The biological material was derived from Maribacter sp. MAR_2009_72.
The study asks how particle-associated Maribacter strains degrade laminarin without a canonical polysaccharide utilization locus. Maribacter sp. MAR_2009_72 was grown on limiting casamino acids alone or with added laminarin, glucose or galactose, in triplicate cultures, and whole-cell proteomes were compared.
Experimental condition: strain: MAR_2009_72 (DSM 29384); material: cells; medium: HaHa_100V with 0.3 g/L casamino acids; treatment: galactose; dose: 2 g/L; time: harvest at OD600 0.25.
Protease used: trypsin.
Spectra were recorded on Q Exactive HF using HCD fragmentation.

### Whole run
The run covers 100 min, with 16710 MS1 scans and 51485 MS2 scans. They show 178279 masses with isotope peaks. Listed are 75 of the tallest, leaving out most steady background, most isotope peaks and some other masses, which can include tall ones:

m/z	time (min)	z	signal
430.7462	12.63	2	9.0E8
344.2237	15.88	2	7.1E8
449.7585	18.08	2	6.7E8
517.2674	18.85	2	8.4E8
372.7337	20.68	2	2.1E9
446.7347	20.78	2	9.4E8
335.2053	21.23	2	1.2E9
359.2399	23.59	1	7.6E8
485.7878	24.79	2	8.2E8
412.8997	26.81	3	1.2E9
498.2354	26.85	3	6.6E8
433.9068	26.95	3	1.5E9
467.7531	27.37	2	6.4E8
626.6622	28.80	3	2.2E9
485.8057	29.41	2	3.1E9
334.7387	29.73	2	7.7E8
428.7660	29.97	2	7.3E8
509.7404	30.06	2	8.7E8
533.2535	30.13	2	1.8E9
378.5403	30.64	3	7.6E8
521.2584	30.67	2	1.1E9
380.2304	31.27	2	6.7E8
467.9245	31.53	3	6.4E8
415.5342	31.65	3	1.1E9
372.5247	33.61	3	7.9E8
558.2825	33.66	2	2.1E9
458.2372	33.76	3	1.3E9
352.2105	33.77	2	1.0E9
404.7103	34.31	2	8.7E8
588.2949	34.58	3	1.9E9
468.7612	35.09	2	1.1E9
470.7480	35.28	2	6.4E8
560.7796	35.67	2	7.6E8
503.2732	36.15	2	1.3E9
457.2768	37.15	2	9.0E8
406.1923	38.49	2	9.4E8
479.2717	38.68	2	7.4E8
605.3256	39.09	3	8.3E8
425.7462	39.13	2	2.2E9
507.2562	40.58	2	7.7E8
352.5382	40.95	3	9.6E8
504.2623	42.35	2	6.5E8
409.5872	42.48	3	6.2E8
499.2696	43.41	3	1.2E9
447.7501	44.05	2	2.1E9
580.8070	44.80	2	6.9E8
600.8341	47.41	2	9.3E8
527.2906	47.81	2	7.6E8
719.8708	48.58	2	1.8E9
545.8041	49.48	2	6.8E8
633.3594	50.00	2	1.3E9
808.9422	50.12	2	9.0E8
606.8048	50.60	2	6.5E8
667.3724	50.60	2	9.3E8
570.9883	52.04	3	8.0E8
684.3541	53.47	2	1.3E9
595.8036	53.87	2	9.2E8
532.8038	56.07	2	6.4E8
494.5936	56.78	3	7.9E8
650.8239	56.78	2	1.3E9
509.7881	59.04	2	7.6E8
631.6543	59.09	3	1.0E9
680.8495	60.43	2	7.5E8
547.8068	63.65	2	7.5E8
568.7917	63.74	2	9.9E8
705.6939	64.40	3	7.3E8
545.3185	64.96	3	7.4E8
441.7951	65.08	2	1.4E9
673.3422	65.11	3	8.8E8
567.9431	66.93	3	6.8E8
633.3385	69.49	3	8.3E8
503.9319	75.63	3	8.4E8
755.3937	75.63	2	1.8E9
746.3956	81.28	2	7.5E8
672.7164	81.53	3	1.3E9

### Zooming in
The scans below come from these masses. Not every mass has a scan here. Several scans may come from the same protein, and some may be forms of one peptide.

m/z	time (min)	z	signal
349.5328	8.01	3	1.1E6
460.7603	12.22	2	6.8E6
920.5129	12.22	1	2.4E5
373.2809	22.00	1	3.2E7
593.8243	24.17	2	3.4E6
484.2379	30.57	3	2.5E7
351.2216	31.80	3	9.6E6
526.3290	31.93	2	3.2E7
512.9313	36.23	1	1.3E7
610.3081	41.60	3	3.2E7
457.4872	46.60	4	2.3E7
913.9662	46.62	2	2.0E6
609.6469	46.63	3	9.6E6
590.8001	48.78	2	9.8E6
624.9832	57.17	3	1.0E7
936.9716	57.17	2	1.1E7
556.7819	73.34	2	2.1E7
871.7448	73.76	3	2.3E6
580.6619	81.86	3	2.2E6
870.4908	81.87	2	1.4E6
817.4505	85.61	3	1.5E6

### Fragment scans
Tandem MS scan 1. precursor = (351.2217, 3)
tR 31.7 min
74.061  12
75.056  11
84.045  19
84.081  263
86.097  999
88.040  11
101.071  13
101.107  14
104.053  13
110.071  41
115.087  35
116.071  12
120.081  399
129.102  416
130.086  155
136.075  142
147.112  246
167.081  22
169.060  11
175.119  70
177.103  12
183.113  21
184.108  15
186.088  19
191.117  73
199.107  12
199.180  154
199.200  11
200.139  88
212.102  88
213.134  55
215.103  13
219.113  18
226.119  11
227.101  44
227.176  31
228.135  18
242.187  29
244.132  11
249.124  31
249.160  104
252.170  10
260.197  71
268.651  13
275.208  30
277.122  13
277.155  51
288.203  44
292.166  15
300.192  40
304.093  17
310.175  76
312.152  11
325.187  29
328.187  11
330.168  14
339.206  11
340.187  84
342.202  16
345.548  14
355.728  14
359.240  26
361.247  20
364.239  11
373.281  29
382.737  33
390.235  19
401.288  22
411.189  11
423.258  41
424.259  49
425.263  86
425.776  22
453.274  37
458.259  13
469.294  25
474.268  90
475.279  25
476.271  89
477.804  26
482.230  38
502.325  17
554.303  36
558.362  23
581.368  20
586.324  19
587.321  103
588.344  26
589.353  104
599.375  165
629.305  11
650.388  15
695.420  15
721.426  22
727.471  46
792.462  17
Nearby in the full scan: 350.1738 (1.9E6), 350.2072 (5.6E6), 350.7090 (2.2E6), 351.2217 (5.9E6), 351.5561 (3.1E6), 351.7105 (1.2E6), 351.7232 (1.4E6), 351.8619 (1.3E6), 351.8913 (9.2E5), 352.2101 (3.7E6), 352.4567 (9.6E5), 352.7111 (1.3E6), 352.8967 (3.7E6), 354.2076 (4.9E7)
Sequence: PNLKPELLK
Posterior probability: 0.99
Explained peaks:
74.061 y1^2
84.045 Imm-E-H2O
84.081 Imm-K-NH3
86.097 Imm-L/I
101.107 Imm-K
129.102 y1-H2O
130.086 y1-NH3
147.112 y1
184.108 a2
212.102 b2
242.187 y2-H2O
260.197 y2
300.192 y5^2
325.187 b3
340.187 int(PEL)
345.548 p-NH3^3
355.728 y6-NH3^2
364.239 y6^2
373.281 y3
453.274 int(PELL)
469.294 y8-NH3^2
477.804 y8^2
502.325 y4
581.368 y5-H2O
599.375 y5
727.471 y6
792.462 b7

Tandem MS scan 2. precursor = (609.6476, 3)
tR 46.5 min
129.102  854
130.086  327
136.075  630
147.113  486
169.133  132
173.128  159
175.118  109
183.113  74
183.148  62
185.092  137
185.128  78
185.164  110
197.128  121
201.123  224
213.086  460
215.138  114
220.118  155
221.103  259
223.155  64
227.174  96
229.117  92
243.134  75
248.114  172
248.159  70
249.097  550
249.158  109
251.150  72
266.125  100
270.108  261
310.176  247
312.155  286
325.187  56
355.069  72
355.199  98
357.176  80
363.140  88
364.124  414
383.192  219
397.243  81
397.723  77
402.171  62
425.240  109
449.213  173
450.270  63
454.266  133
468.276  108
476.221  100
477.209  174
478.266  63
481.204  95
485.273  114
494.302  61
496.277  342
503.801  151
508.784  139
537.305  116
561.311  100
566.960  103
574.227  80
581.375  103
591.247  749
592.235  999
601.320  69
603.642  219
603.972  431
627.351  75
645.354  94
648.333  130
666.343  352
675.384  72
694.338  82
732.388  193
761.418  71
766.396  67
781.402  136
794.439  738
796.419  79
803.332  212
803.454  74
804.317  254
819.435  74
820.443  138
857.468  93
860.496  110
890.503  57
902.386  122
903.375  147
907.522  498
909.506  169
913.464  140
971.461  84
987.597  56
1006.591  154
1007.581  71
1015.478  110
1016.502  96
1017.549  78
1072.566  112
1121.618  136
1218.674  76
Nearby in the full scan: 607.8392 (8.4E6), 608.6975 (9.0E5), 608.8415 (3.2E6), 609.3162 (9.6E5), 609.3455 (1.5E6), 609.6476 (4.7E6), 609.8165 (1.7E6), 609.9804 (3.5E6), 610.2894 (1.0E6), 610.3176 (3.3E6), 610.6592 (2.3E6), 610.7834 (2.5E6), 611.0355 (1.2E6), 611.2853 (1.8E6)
Sequence: QHDLDPDVIKENLYK
Posterior probability: 0.99
Explained peaks:
129.102 y1-H2O
130.086 y1-NH3
136.075 Imm-Y
147.113 y1
185.092 int(DP-CO)
201.123 int(DL-CO)
213.086 int(DP)
229.117 int(DL)
248.114 b2-H2O
249.097 b2-NH3
266.125 b2
310.176 y2
312.155 int(PDV)
357.176 int(ENL)
363.140 b3-H2O
364.124 b3-NH3
397.723 y6^2
402.171 b7-H2O^2
425.240 int(PDVI)
454.266 y7^2
476.221 b4-H2O
477.209 b4-NH3
481.204 int(HDLD)
485.273 int(IKEN)
503.801 y8^2
537.305 y4
561.311 y9^2
566.960 y14^3
591.247 b5-H2O
592.235 b5-NH3
601.320 y10-NH3^2
603.642 p-H2O^3
603.972 p-NH3^3
648.333 y5-H2O
666.343 y5
781.402 y13^2
794.439 y6
803.332 b7-H2O
804.317 b7-NH3
890.503 y7-NH3
903.375 b8-NH3
907.522 y7
1006.591 y8
1015.478 b9-H2O
1121.618 y9
1218.674 y10

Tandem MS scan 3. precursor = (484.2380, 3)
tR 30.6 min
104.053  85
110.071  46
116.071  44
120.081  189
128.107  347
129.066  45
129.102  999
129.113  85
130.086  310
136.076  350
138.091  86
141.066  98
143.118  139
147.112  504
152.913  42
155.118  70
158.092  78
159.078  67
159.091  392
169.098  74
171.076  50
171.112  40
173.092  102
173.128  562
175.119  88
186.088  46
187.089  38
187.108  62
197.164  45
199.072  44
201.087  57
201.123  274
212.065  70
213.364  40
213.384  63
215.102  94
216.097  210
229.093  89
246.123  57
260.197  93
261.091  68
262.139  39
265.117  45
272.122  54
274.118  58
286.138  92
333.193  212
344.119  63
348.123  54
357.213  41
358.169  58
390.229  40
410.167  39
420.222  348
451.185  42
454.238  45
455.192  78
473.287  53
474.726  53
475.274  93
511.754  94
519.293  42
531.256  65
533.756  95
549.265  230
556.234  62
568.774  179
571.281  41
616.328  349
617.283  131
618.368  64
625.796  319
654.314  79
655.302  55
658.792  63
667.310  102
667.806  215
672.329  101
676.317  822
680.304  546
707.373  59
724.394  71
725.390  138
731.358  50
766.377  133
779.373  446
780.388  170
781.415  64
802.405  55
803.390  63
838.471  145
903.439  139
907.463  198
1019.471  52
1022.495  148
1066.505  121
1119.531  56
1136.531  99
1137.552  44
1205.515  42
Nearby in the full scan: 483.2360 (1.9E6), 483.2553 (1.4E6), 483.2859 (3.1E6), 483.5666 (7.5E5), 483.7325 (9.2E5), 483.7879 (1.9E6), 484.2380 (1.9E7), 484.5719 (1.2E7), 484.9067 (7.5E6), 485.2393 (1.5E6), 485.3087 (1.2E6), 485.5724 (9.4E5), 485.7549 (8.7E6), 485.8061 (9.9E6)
Sequence: VTNNDKVMESWK
Posterior probability: 0.99
Explained peaks:
104.053 Imm-M
129.102 y1-H2O
130.086 y1-NH3
147.112 y1
159.091 Imm-W
173.128 a2
201.123 b2
216.097 int(TN)
229.093 int(NN)
246.123 int(SW-CO)
261.091 int(ME)
274.118 int(SW)
333.193 y2
344.119 int(NND)
348.123 int(MES)
358.169 int(NDK)
420.222 y3
454.238 y7^2
511.754 y8^2
531.256 y4-H2O
549.265 y4
568.774 y9^2
617.283 y10-NH3^2
625.796 y10^2
654.314 b6-H2O
655.302 b6-NH3
667.310 y11-H2O^2
667.806 y11-NH3^2
672.329 b6
676.317 y11^2
680.304 y5
779.373 y6
907.463 y7
1022.495 y8
1136.531 y9

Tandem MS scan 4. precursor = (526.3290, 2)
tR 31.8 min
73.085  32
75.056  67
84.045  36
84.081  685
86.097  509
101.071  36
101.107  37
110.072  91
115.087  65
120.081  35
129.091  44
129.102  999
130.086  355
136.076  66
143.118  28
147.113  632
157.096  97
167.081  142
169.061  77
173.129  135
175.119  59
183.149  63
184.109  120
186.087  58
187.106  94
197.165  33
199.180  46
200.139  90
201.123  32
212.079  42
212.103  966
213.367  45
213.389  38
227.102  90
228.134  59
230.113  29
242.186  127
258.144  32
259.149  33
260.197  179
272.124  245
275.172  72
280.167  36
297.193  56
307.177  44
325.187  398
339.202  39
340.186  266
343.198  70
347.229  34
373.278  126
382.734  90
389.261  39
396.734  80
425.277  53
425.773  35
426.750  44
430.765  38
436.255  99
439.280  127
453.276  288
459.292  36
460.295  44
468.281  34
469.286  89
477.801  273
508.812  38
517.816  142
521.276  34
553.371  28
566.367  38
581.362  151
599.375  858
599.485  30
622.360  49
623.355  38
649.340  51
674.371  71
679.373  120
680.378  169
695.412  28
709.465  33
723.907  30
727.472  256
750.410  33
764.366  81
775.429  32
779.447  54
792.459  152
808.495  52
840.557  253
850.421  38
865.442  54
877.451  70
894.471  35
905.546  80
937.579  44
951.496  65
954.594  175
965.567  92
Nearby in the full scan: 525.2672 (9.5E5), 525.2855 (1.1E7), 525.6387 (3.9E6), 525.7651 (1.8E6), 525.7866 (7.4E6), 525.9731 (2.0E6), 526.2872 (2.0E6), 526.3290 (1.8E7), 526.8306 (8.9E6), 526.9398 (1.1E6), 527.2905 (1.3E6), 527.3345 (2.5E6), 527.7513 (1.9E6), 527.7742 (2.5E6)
Same neutral mass as scan 1, at another charge and at about the same time. Shared peaks include scan 1's b3, b7, y1, y2, y3, y5, y6 and y8^2.
Sequence: PNLKPELLK
Posterior probability: 0.99
Explained peaks:
84.045 Imm-E-H2O
84.081 Imm-K-NH3
86.097 Imm-L/I
101.107 Imm-K
129.102 y1-H2O
130.086 y1-NH3
147.113 y1
184.109 a2
200.139 int(NL-CO)
212.103 b2
227.102 int(PE)
228.134 int(NL)
242.186 y2-H2O
260.197 y2
297.193 a3
307.177 b3-H2O
325.187 b3
340.186 b6^2
373.278 y3
396.734 b7^2
436.255 b4-NH3
453.276 b4
468.281 int(LKPE)
469.286 y8-NH3^2
477.801 y8^2
517.816 p-NH3^2
581.362 y5-H2O
599.375 y5
679.373 b6
709.465 y6-H2O
727.472 y6
775.429 b7-NH3
792.459 b7
840.557 y7
905.546 b8
937.579 y8-NH3
954.594 y8

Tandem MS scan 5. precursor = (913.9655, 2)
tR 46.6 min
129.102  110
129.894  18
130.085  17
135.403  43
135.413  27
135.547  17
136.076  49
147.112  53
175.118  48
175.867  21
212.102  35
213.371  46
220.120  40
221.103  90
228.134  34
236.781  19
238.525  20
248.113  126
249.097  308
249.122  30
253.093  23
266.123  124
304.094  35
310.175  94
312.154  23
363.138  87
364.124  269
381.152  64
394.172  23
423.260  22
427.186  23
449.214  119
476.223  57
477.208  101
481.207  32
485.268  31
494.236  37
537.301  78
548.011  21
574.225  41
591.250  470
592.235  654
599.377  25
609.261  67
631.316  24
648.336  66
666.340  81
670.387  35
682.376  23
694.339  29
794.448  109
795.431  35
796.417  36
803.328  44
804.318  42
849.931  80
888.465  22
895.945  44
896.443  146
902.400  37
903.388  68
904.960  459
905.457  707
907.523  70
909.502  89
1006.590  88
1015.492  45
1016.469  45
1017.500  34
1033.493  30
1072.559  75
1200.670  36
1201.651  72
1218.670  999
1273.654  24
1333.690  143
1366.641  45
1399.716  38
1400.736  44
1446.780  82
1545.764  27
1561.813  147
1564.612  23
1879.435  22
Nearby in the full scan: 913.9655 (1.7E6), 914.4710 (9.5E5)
Same neutral mass as scan 2, at another charge and at about the same time. Shared peaks include scan 2's b2, y1, y2, y4, y5, y7, y8 and y10.
Sequence: QHDLDPDVIKENLYK
Posterior probability: 0.99
Explained peaks:
129.102 y1-H2O
130.085 y1-NH3
136.076 Imm-Y
147.112 y1
228.134 int(NL)
248.113 b2-H2O
249.097 b2-NH3
253.093 int(HD)
266.123 b2
310.175 y2
312.154 int(PDV)
363.138 b3-H2O
364.124 b3-NH3
381.152 b3
423.260 y3
476.223 b4-H2O
477.208 b4-NH3
485.268 int(IKEN)
494.236 b4
537.301 y4
591.250 b5-H2O
592.235 b5-NH3
609.261 b5
648.336 y5-H2O
666.340 y5
682.376 int(PDVIKE)
803.328 b7-H2O
804.318 b7-NH3
849.931 y14^2
902.400 b8-H2O
903.388 b8-NH3
904.960 p-H2O^2
905.457 p-NH3^2
907.523 y7
1006.590 y8
1015.492 b9-H2O
1016.469 b9-NH3
1033.493 b9
1200.670 y10-H2O
1201.651 y10-NH3
1218.670 y10
1333.690 y11
1446.780 y12
1561.813 y13

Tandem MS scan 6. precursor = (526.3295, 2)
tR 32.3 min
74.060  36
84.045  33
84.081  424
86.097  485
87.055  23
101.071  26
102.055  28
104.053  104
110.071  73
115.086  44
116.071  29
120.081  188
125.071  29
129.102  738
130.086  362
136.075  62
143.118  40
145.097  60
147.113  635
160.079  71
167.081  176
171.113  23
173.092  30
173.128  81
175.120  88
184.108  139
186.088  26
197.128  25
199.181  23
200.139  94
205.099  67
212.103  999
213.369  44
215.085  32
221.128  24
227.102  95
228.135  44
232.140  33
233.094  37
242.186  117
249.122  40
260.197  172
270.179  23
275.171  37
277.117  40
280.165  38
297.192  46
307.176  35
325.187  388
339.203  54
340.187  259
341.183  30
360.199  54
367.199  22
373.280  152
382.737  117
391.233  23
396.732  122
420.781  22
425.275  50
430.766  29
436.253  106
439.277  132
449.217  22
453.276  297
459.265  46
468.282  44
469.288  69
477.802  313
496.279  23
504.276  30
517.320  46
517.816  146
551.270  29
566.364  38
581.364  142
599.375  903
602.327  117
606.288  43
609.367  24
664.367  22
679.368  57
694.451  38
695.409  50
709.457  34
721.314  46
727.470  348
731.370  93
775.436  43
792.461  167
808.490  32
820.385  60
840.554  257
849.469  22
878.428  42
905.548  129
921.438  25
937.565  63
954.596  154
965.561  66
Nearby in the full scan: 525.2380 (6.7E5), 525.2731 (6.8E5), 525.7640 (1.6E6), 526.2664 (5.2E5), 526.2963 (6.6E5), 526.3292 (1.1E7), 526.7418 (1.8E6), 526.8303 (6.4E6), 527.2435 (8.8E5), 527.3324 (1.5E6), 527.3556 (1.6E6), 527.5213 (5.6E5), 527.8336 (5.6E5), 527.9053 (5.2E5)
Same precursor as scan 4. The peaks in common include scan 4's y1, y2, y3, y5, y6, y7, y8 and y8^2.
Sequence: PNLKPELLK
Posterior probability: 0.99
Explained peaks:
84.045 Imm-E-H2O
84.081 Imm-K-NH3
86.097 Imm-L/I
87.055 Imm-N
102.055 Imm-E
129.102 y1-H2O
130.086 y1-NH3
147.113 y1
184.108 a2
200.139 int(NL-CO)
212.103 b2
227.102 int(PE)
228.135 int(NL)
242.186 y2-H2O
260.197 y2
297.192 a3
307.176 b3-H2O
325.187 b3
340.187 int(PEL)
373.280 y3
396.732 b7^2
420.781 y7^2
436.253 b4-NH3
468.282 int(LKPE)
469.288 y8-NH3^2
477.802 y8^2
517.320 p-H2O^2
517.816 p-NH3^2
581.364 y5-H2O
599.375 y5
709.457 y6-H2O
727.470 y6
775.436 b7-NH3
792.461 b7
840.554 y7
905.548 b8
937.565 y8-NH3
954.596 y8

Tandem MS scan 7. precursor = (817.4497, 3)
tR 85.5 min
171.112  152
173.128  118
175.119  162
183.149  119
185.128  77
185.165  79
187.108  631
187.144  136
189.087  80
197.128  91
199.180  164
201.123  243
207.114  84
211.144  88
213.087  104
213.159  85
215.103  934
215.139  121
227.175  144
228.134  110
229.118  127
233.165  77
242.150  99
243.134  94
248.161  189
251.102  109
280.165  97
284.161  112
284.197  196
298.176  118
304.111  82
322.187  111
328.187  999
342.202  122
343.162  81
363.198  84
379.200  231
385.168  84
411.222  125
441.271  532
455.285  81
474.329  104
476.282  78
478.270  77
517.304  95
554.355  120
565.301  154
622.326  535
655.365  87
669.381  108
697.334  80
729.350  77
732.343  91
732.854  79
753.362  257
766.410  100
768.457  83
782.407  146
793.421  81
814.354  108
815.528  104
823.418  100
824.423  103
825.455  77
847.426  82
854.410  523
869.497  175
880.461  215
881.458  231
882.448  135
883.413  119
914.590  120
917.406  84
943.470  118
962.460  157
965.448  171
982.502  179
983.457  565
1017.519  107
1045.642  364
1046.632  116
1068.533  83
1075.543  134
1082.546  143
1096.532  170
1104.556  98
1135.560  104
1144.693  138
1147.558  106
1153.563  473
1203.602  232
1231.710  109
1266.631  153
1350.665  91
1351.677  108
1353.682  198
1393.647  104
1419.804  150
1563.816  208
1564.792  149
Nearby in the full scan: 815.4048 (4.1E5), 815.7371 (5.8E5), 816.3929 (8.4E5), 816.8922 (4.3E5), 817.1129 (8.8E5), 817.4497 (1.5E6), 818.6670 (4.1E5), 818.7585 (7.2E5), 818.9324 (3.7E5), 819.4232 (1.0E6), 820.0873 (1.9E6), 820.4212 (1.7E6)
Sequence: not identified

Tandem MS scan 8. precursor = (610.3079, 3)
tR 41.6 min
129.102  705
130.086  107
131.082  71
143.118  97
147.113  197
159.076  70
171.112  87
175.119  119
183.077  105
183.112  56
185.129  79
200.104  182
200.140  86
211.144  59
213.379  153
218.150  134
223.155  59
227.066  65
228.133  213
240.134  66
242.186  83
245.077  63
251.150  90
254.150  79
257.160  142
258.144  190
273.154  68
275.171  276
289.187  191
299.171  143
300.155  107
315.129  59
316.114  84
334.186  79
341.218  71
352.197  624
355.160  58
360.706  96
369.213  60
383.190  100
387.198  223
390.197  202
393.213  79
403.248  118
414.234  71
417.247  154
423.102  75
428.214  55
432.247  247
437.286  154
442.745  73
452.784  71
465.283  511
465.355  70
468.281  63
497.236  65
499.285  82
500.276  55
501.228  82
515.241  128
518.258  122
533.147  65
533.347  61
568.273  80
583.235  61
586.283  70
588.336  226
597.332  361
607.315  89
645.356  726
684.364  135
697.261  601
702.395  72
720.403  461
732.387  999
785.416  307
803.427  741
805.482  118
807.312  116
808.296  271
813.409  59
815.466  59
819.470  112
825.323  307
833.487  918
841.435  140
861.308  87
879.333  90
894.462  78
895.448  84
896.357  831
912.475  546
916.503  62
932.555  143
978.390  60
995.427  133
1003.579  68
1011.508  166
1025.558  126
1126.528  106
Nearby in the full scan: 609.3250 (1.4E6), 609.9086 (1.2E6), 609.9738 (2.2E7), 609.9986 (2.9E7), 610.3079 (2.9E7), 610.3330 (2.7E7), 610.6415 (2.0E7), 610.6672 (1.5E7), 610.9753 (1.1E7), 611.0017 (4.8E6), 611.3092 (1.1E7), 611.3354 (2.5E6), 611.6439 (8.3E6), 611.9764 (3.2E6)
Sequence: LNAEFKDPETSPLPDR
Posterior probability: 0.99
Explained peaks:
175.119 y1
200.140 a2
228.133 b2
299.171 b3
352.197 b6^2
387.198 y3
393.213 y7^2
428.214 b4
500.276 y4
597.332 y5
684.364 y6
785.416 y7
1011.508 y9
1126.528 y10

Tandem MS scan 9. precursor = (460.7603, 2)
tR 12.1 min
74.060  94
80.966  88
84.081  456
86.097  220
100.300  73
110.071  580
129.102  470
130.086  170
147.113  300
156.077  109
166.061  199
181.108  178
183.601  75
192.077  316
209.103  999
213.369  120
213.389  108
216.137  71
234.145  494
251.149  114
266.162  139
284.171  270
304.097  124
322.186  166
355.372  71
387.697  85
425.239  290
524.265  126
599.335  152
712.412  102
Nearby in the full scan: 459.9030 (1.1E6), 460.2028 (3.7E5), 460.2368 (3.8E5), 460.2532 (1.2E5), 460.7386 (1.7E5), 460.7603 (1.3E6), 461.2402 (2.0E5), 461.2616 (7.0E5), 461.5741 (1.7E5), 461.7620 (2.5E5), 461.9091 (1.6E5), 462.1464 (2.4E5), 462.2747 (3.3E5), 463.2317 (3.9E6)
Sequence: AHIMAIHK
Posterior probability: 0.99
Explained peaks:
84.081 Imm-K-NH3
86.097 Imm-L/I
110.071 Imm-H
129.102 y1-H2O
130.086 y1-NH3
147.113 y1
181.108 a2
209.103 b2
251.149 int(HI)
266.162 y2-H2O
284.171 y2
322.186 b3
425.239 y7^2
524.265 b5
599.335 y5
712.412 y6

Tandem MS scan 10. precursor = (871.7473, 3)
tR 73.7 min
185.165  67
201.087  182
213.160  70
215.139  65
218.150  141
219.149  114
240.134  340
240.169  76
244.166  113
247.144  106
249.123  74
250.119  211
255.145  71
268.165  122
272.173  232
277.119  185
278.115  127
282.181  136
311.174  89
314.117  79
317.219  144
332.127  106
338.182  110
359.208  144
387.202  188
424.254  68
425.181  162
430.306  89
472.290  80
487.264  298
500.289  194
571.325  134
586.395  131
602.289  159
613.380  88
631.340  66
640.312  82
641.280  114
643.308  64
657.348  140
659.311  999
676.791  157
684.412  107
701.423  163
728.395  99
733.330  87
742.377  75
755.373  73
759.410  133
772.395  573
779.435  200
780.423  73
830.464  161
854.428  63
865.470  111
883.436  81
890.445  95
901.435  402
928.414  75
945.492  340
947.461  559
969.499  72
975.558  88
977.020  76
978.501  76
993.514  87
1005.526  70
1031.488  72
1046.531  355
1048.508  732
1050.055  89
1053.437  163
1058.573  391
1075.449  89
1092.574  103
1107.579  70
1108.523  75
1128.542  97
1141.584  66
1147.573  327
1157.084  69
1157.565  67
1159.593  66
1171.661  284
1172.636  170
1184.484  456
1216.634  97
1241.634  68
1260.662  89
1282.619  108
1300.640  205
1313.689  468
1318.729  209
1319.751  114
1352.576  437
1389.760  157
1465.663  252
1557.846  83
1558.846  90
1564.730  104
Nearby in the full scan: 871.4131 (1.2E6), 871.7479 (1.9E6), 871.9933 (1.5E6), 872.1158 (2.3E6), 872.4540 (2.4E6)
Sequence: NYFYVNHDMPAIVFELGDNTPR at M+1
Posterior probability: 0.99
Explained peaks:
185.165 int(IV-CO)
213.160 int(IV)
219.149 int(VF-CO)
247.144 int(VF)
249.123 int(FE-CO)
250.119 a2
255.145 y2-NH3
272.173 y2
277.119 int(FE)
278.115 b2
282.181 int(PAI)
425.181 b3
487.264 y4
602.289 y5
641.280 b10^2
657.348 y12-H2O^2
659.311 y6
676.791 b11^2
733.330 b12^2
755.373 y7-NH3
772.395 y7
883.436 y8-H2O
901.435 y8
1031.488 y9-NH3
1048.508 y9
1053.437 b8
1147.573 y10
1184.484 b9
1260.662 y11
1313.689 y12-H2O
1352.576 b11
1465.663 b12
1564.730 b13

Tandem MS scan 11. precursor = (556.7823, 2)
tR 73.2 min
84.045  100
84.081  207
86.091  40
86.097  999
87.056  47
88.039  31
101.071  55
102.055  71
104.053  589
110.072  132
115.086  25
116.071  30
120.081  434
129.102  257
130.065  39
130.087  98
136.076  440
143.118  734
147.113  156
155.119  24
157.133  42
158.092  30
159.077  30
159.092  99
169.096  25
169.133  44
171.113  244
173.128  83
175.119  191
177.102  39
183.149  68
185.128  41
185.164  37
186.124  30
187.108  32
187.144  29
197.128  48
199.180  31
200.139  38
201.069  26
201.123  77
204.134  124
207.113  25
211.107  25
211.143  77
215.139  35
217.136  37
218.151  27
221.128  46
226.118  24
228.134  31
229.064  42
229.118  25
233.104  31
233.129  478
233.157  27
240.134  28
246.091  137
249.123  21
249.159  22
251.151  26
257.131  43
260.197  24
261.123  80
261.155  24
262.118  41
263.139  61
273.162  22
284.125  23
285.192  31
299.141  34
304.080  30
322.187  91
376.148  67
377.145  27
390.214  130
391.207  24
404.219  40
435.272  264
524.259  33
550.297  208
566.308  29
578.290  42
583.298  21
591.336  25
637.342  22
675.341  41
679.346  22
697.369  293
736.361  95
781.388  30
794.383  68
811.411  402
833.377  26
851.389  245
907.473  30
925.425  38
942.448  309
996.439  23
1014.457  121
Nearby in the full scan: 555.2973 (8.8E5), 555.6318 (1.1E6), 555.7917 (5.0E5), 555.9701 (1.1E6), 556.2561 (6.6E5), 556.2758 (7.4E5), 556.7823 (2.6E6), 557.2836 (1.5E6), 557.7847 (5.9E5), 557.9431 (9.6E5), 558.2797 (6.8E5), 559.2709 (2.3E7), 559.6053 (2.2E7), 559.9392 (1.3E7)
Sequence: GIMNFDLFR
Posterior probability: 0.99
Explained peaks:
86.097 Imm-L/I
87.056 Imm-N
88.039 Imm-D
104.053 Imm-M
120.081 Imm-F
143.118 a2
158.092 y1-NH3
171.113 b2
175.119 y1
201.123 int(DL-CO)
229.118 int(DL)
246.091 int(MN)
262.118 int(NF)
322.187 y2
377.145 int(NFD)
435.272 y3
550.297 y4
697.369 y5
794.383 y6-NH3
811.411 y6
925.425 y7-NH3
942.448 y7

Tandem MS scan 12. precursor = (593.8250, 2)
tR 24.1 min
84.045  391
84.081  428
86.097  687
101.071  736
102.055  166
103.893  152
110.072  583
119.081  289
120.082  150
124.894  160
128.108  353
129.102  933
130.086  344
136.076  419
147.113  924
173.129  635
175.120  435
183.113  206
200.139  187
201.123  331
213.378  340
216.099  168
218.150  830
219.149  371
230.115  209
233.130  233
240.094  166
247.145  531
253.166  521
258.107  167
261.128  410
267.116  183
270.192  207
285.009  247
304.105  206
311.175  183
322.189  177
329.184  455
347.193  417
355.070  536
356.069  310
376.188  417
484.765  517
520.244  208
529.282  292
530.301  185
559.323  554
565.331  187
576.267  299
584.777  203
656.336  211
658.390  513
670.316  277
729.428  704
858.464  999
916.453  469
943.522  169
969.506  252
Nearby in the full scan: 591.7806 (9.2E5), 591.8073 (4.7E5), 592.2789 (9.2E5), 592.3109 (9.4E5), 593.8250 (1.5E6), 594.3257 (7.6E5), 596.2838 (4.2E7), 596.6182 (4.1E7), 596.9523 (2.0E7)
Sequence: VTQEAVNNAIK
Posterior probability: 0.95
Source protein: histidine kinase (SAMN05192545_3467, A0ABY0UXN3, Maribacter dokdonensis)
Explained peaks:
84.045 Imm-E-H2O
84.081 Imm-K-NH3
86.097 Imm-L/I
101.071 Imm-Q
102.055 Imm-E
129.102 y1-H2O
130.086 y1-NH3
147.113 y1
173.129 a2
183.113 b2-H2O
201.123 b2
311.175 b3-H2O
329.184 b3
484.765 y9-H2O^2
559.323 y5
658.390 y6
729.428 y7
858.464 y8
969.506 y9-NH3

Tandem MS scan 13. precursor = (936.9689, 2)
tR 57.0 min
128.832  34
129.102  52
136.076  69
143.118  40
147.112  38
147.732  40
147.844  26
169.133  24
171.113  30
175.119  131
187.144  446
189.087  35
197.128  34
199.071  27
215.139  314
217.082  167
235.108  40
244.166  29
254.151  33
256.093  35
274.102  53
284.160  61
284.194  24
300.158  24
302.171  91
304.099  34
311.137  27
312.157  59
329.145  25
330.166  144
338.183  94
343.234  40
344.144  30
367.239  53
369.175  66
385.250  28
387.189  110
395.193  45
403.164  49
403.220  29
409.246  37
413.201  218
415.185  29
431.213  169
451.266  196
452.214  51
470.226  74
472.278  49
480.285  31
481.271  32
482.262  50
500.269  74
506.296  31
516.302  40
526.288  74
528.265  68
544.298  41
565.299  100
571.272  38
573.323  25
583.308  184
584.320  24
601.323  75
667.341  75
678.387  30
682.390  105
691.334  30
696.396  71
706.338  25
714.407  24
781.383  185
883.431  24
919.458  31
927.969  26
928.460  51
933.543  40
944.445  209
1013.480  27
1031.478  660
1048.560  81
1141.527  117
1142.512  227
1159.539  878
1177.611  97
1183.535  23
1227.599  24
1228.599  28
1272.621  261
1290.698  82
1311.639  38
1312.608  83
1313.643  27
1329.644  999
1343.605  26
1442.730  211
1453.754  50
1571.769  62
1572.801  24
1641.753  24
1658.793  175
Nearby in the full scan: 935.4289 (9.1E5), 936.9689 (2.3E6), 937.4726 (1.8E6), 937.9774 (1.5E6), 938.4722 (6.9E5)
Sequence: TISELGIQSYNTDLYR
Posterior probability: 0.99
Explained peaks:
136.076 Imm-Y
143.118 int(LG-CO)
171.113 int(LG)
175.119 y1
187.144 a2
189.087 int(SE-CO)
197.128 b2-H2O
199.071 int(SE-H2O)
215.139 b2
217.082 int(SE)
284.160 b3-H2O
300.158 int(ELG)
302.171 b3
312.157 int(ISE-H2O)
330.166 int(ISE)
338.183 y2
387.189 int(SELG)
403.220 a4
413.201 b4-H2O
431.213 b4
451.266 y3
516.302 a5
526.288 b5-H2O
544.298 b5
571.272 y9-H2O^2
573.323 a6
583.308 b6-H2O
601.323 b6
667.341 y5
696.396 b7-H2O
714.407 b7
781.383 y6
927.969 p-H2O^2
928.460 p-NH3^2
944.445 y7
1031.478 y8
1141.527 y9-H2O
1142.512 y9-NH3
1159.539 y9
1272.621 y10
1311.639 y11-H2O
1312.608 y11-NH3
1329.644 y11
1442.730 y12
1571.769 y13
1658.793 y14

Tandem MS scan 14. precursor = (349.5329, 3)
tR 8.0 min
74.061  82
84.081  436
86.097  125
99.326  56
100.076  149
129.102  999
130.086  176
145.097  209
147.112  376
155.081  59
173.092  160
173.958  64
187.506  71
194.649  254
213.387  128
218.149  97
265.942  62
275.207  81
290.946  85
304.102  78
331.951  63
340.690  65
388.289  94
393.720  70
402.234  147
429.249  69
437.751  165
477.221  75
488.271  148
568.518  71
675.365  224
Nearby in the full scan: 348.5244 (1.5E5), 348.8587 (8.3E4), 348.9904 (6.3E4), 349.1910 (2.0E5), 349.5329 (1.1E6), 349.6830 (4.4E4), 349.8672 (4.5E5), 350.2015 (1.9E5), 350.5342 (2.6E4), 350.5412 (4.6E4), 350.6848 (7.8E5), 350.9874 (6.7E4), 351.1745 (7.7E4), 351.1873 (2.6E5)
Sequence: ATAKGDDLKK
Posterior probability: 0.99
Explained peaks:
74.061 y1^2
84.081 Imm-K-NH3
86.097 Imm-L/I
129.102 y1-H2O
130.086 y1-NH3
145.097 a2
147.112 y1
155.081 b2-H2O
173.092 b2
194.649 y3^2
275.207 y2
388.289 y3
393.720 y7-NH3^2
402.234 y7^2
429.249 b5
437.751 y8^2
488.271 y9^2
675.365 y6

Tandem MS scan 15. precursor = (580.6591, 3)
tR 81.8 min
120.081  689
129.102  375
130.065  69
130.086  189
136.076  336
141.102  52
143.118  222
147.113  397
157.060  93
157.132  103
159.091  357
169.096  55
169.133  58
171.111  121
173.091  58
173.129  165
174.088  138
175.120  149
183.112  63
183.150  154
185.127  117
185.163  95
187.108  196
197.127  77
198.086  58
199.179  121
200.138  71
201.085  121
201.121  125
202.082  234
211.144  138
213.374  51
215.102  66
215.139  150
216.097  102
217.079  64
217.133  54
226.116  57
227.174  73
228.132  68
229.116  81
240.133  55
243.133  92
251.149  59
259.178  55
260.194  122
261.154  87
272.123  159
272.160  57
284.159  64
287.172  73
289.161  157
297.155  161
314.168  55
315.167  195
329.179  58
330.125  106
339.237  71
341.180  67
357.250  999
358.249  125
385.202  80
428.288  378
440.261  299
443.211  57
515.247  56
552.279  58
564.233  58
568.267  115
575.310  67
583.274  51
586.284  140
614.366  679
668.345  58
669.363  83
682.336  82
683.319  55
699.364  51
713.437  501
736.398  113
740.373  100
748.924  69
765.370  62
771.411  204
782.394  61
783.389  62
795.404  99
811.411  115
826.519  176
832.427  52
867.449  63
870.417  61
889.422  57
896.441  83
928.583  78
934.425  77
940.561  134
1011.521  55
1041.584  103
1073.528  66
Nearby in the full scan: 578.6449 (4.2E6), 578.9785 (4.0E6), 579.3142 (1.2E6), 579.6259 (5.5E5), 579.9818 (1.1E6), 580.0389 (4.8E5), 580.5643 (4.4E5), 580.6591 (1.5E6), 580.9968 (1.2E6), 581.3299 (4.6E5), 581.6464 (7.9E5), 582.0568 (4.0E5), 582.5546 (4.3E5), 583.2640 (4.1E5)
Sequence: NSIAEALTNLVWAPLK
Posterior probability: 0.99
Explained peaks:
129.102 y1-H2O
130.086 y1-NH3
147.113 y1
159.091 Imm-W
174.088 a2
202.082 b2
260.194 y2
272.123 int(AEA)
272.160 int(SIA)
287.172 a3
297.155 b3-H2O
315.167 b3
329.179 int(LTN)
339.237 y3-H2O
357.250 y3
428.288 y4
515.247 b5
586.284 b6
614.366 y5
682.336 b7-NH3
699.364 b7
713.437 y6
783.389 b8-NH3
826.519 y7
896.441 b9-H2O
940.561 y8

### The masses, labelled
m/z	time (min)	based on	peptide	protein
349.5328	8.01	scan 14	ATAKGDDLKK	-
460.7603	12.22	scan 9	AHIMAIHK	-
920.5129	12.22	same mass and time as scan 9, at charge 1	AHIMAIHK	-
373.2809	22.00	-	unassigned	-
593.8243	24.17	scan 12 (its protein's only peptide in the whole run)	VTQEAVNNAIK	histidine kinase (A0ABY0UXN3) (rests on one peptide)
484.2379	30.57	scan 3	VTNNDKVMESWK	-
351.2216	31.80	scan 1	PNLKPELLK	-
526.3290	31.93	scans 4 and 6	PNLKPELLK	-
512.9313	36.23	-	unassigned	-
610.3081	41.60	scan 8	LNAEFKDPETSPLPDR	-
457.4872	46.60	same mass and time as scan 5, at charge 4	QHDLDPDVIKENLYK	-
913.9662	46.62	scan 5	QHDLDPDVIKENLYK	-
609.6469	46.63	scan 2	QHDLDPDVIKENLYK	-
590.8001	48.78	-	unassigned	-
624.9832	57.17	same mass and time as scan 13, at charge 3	TISELGIQSYNTDLYR	-
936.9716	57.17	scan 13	TISELGIQSYNTDLYR	-
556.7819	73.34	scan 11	GIMNFDLFR	-
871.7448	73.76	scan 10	NYFYVNHDMPAIVFELGDNTPR at M+1	-
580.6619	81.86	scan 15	NSIAEALTNLVWAPLK	-
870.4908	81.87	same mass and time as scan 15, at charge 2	NSIAEALTNLVWAPLK	-
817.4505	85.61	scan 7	unassigned	-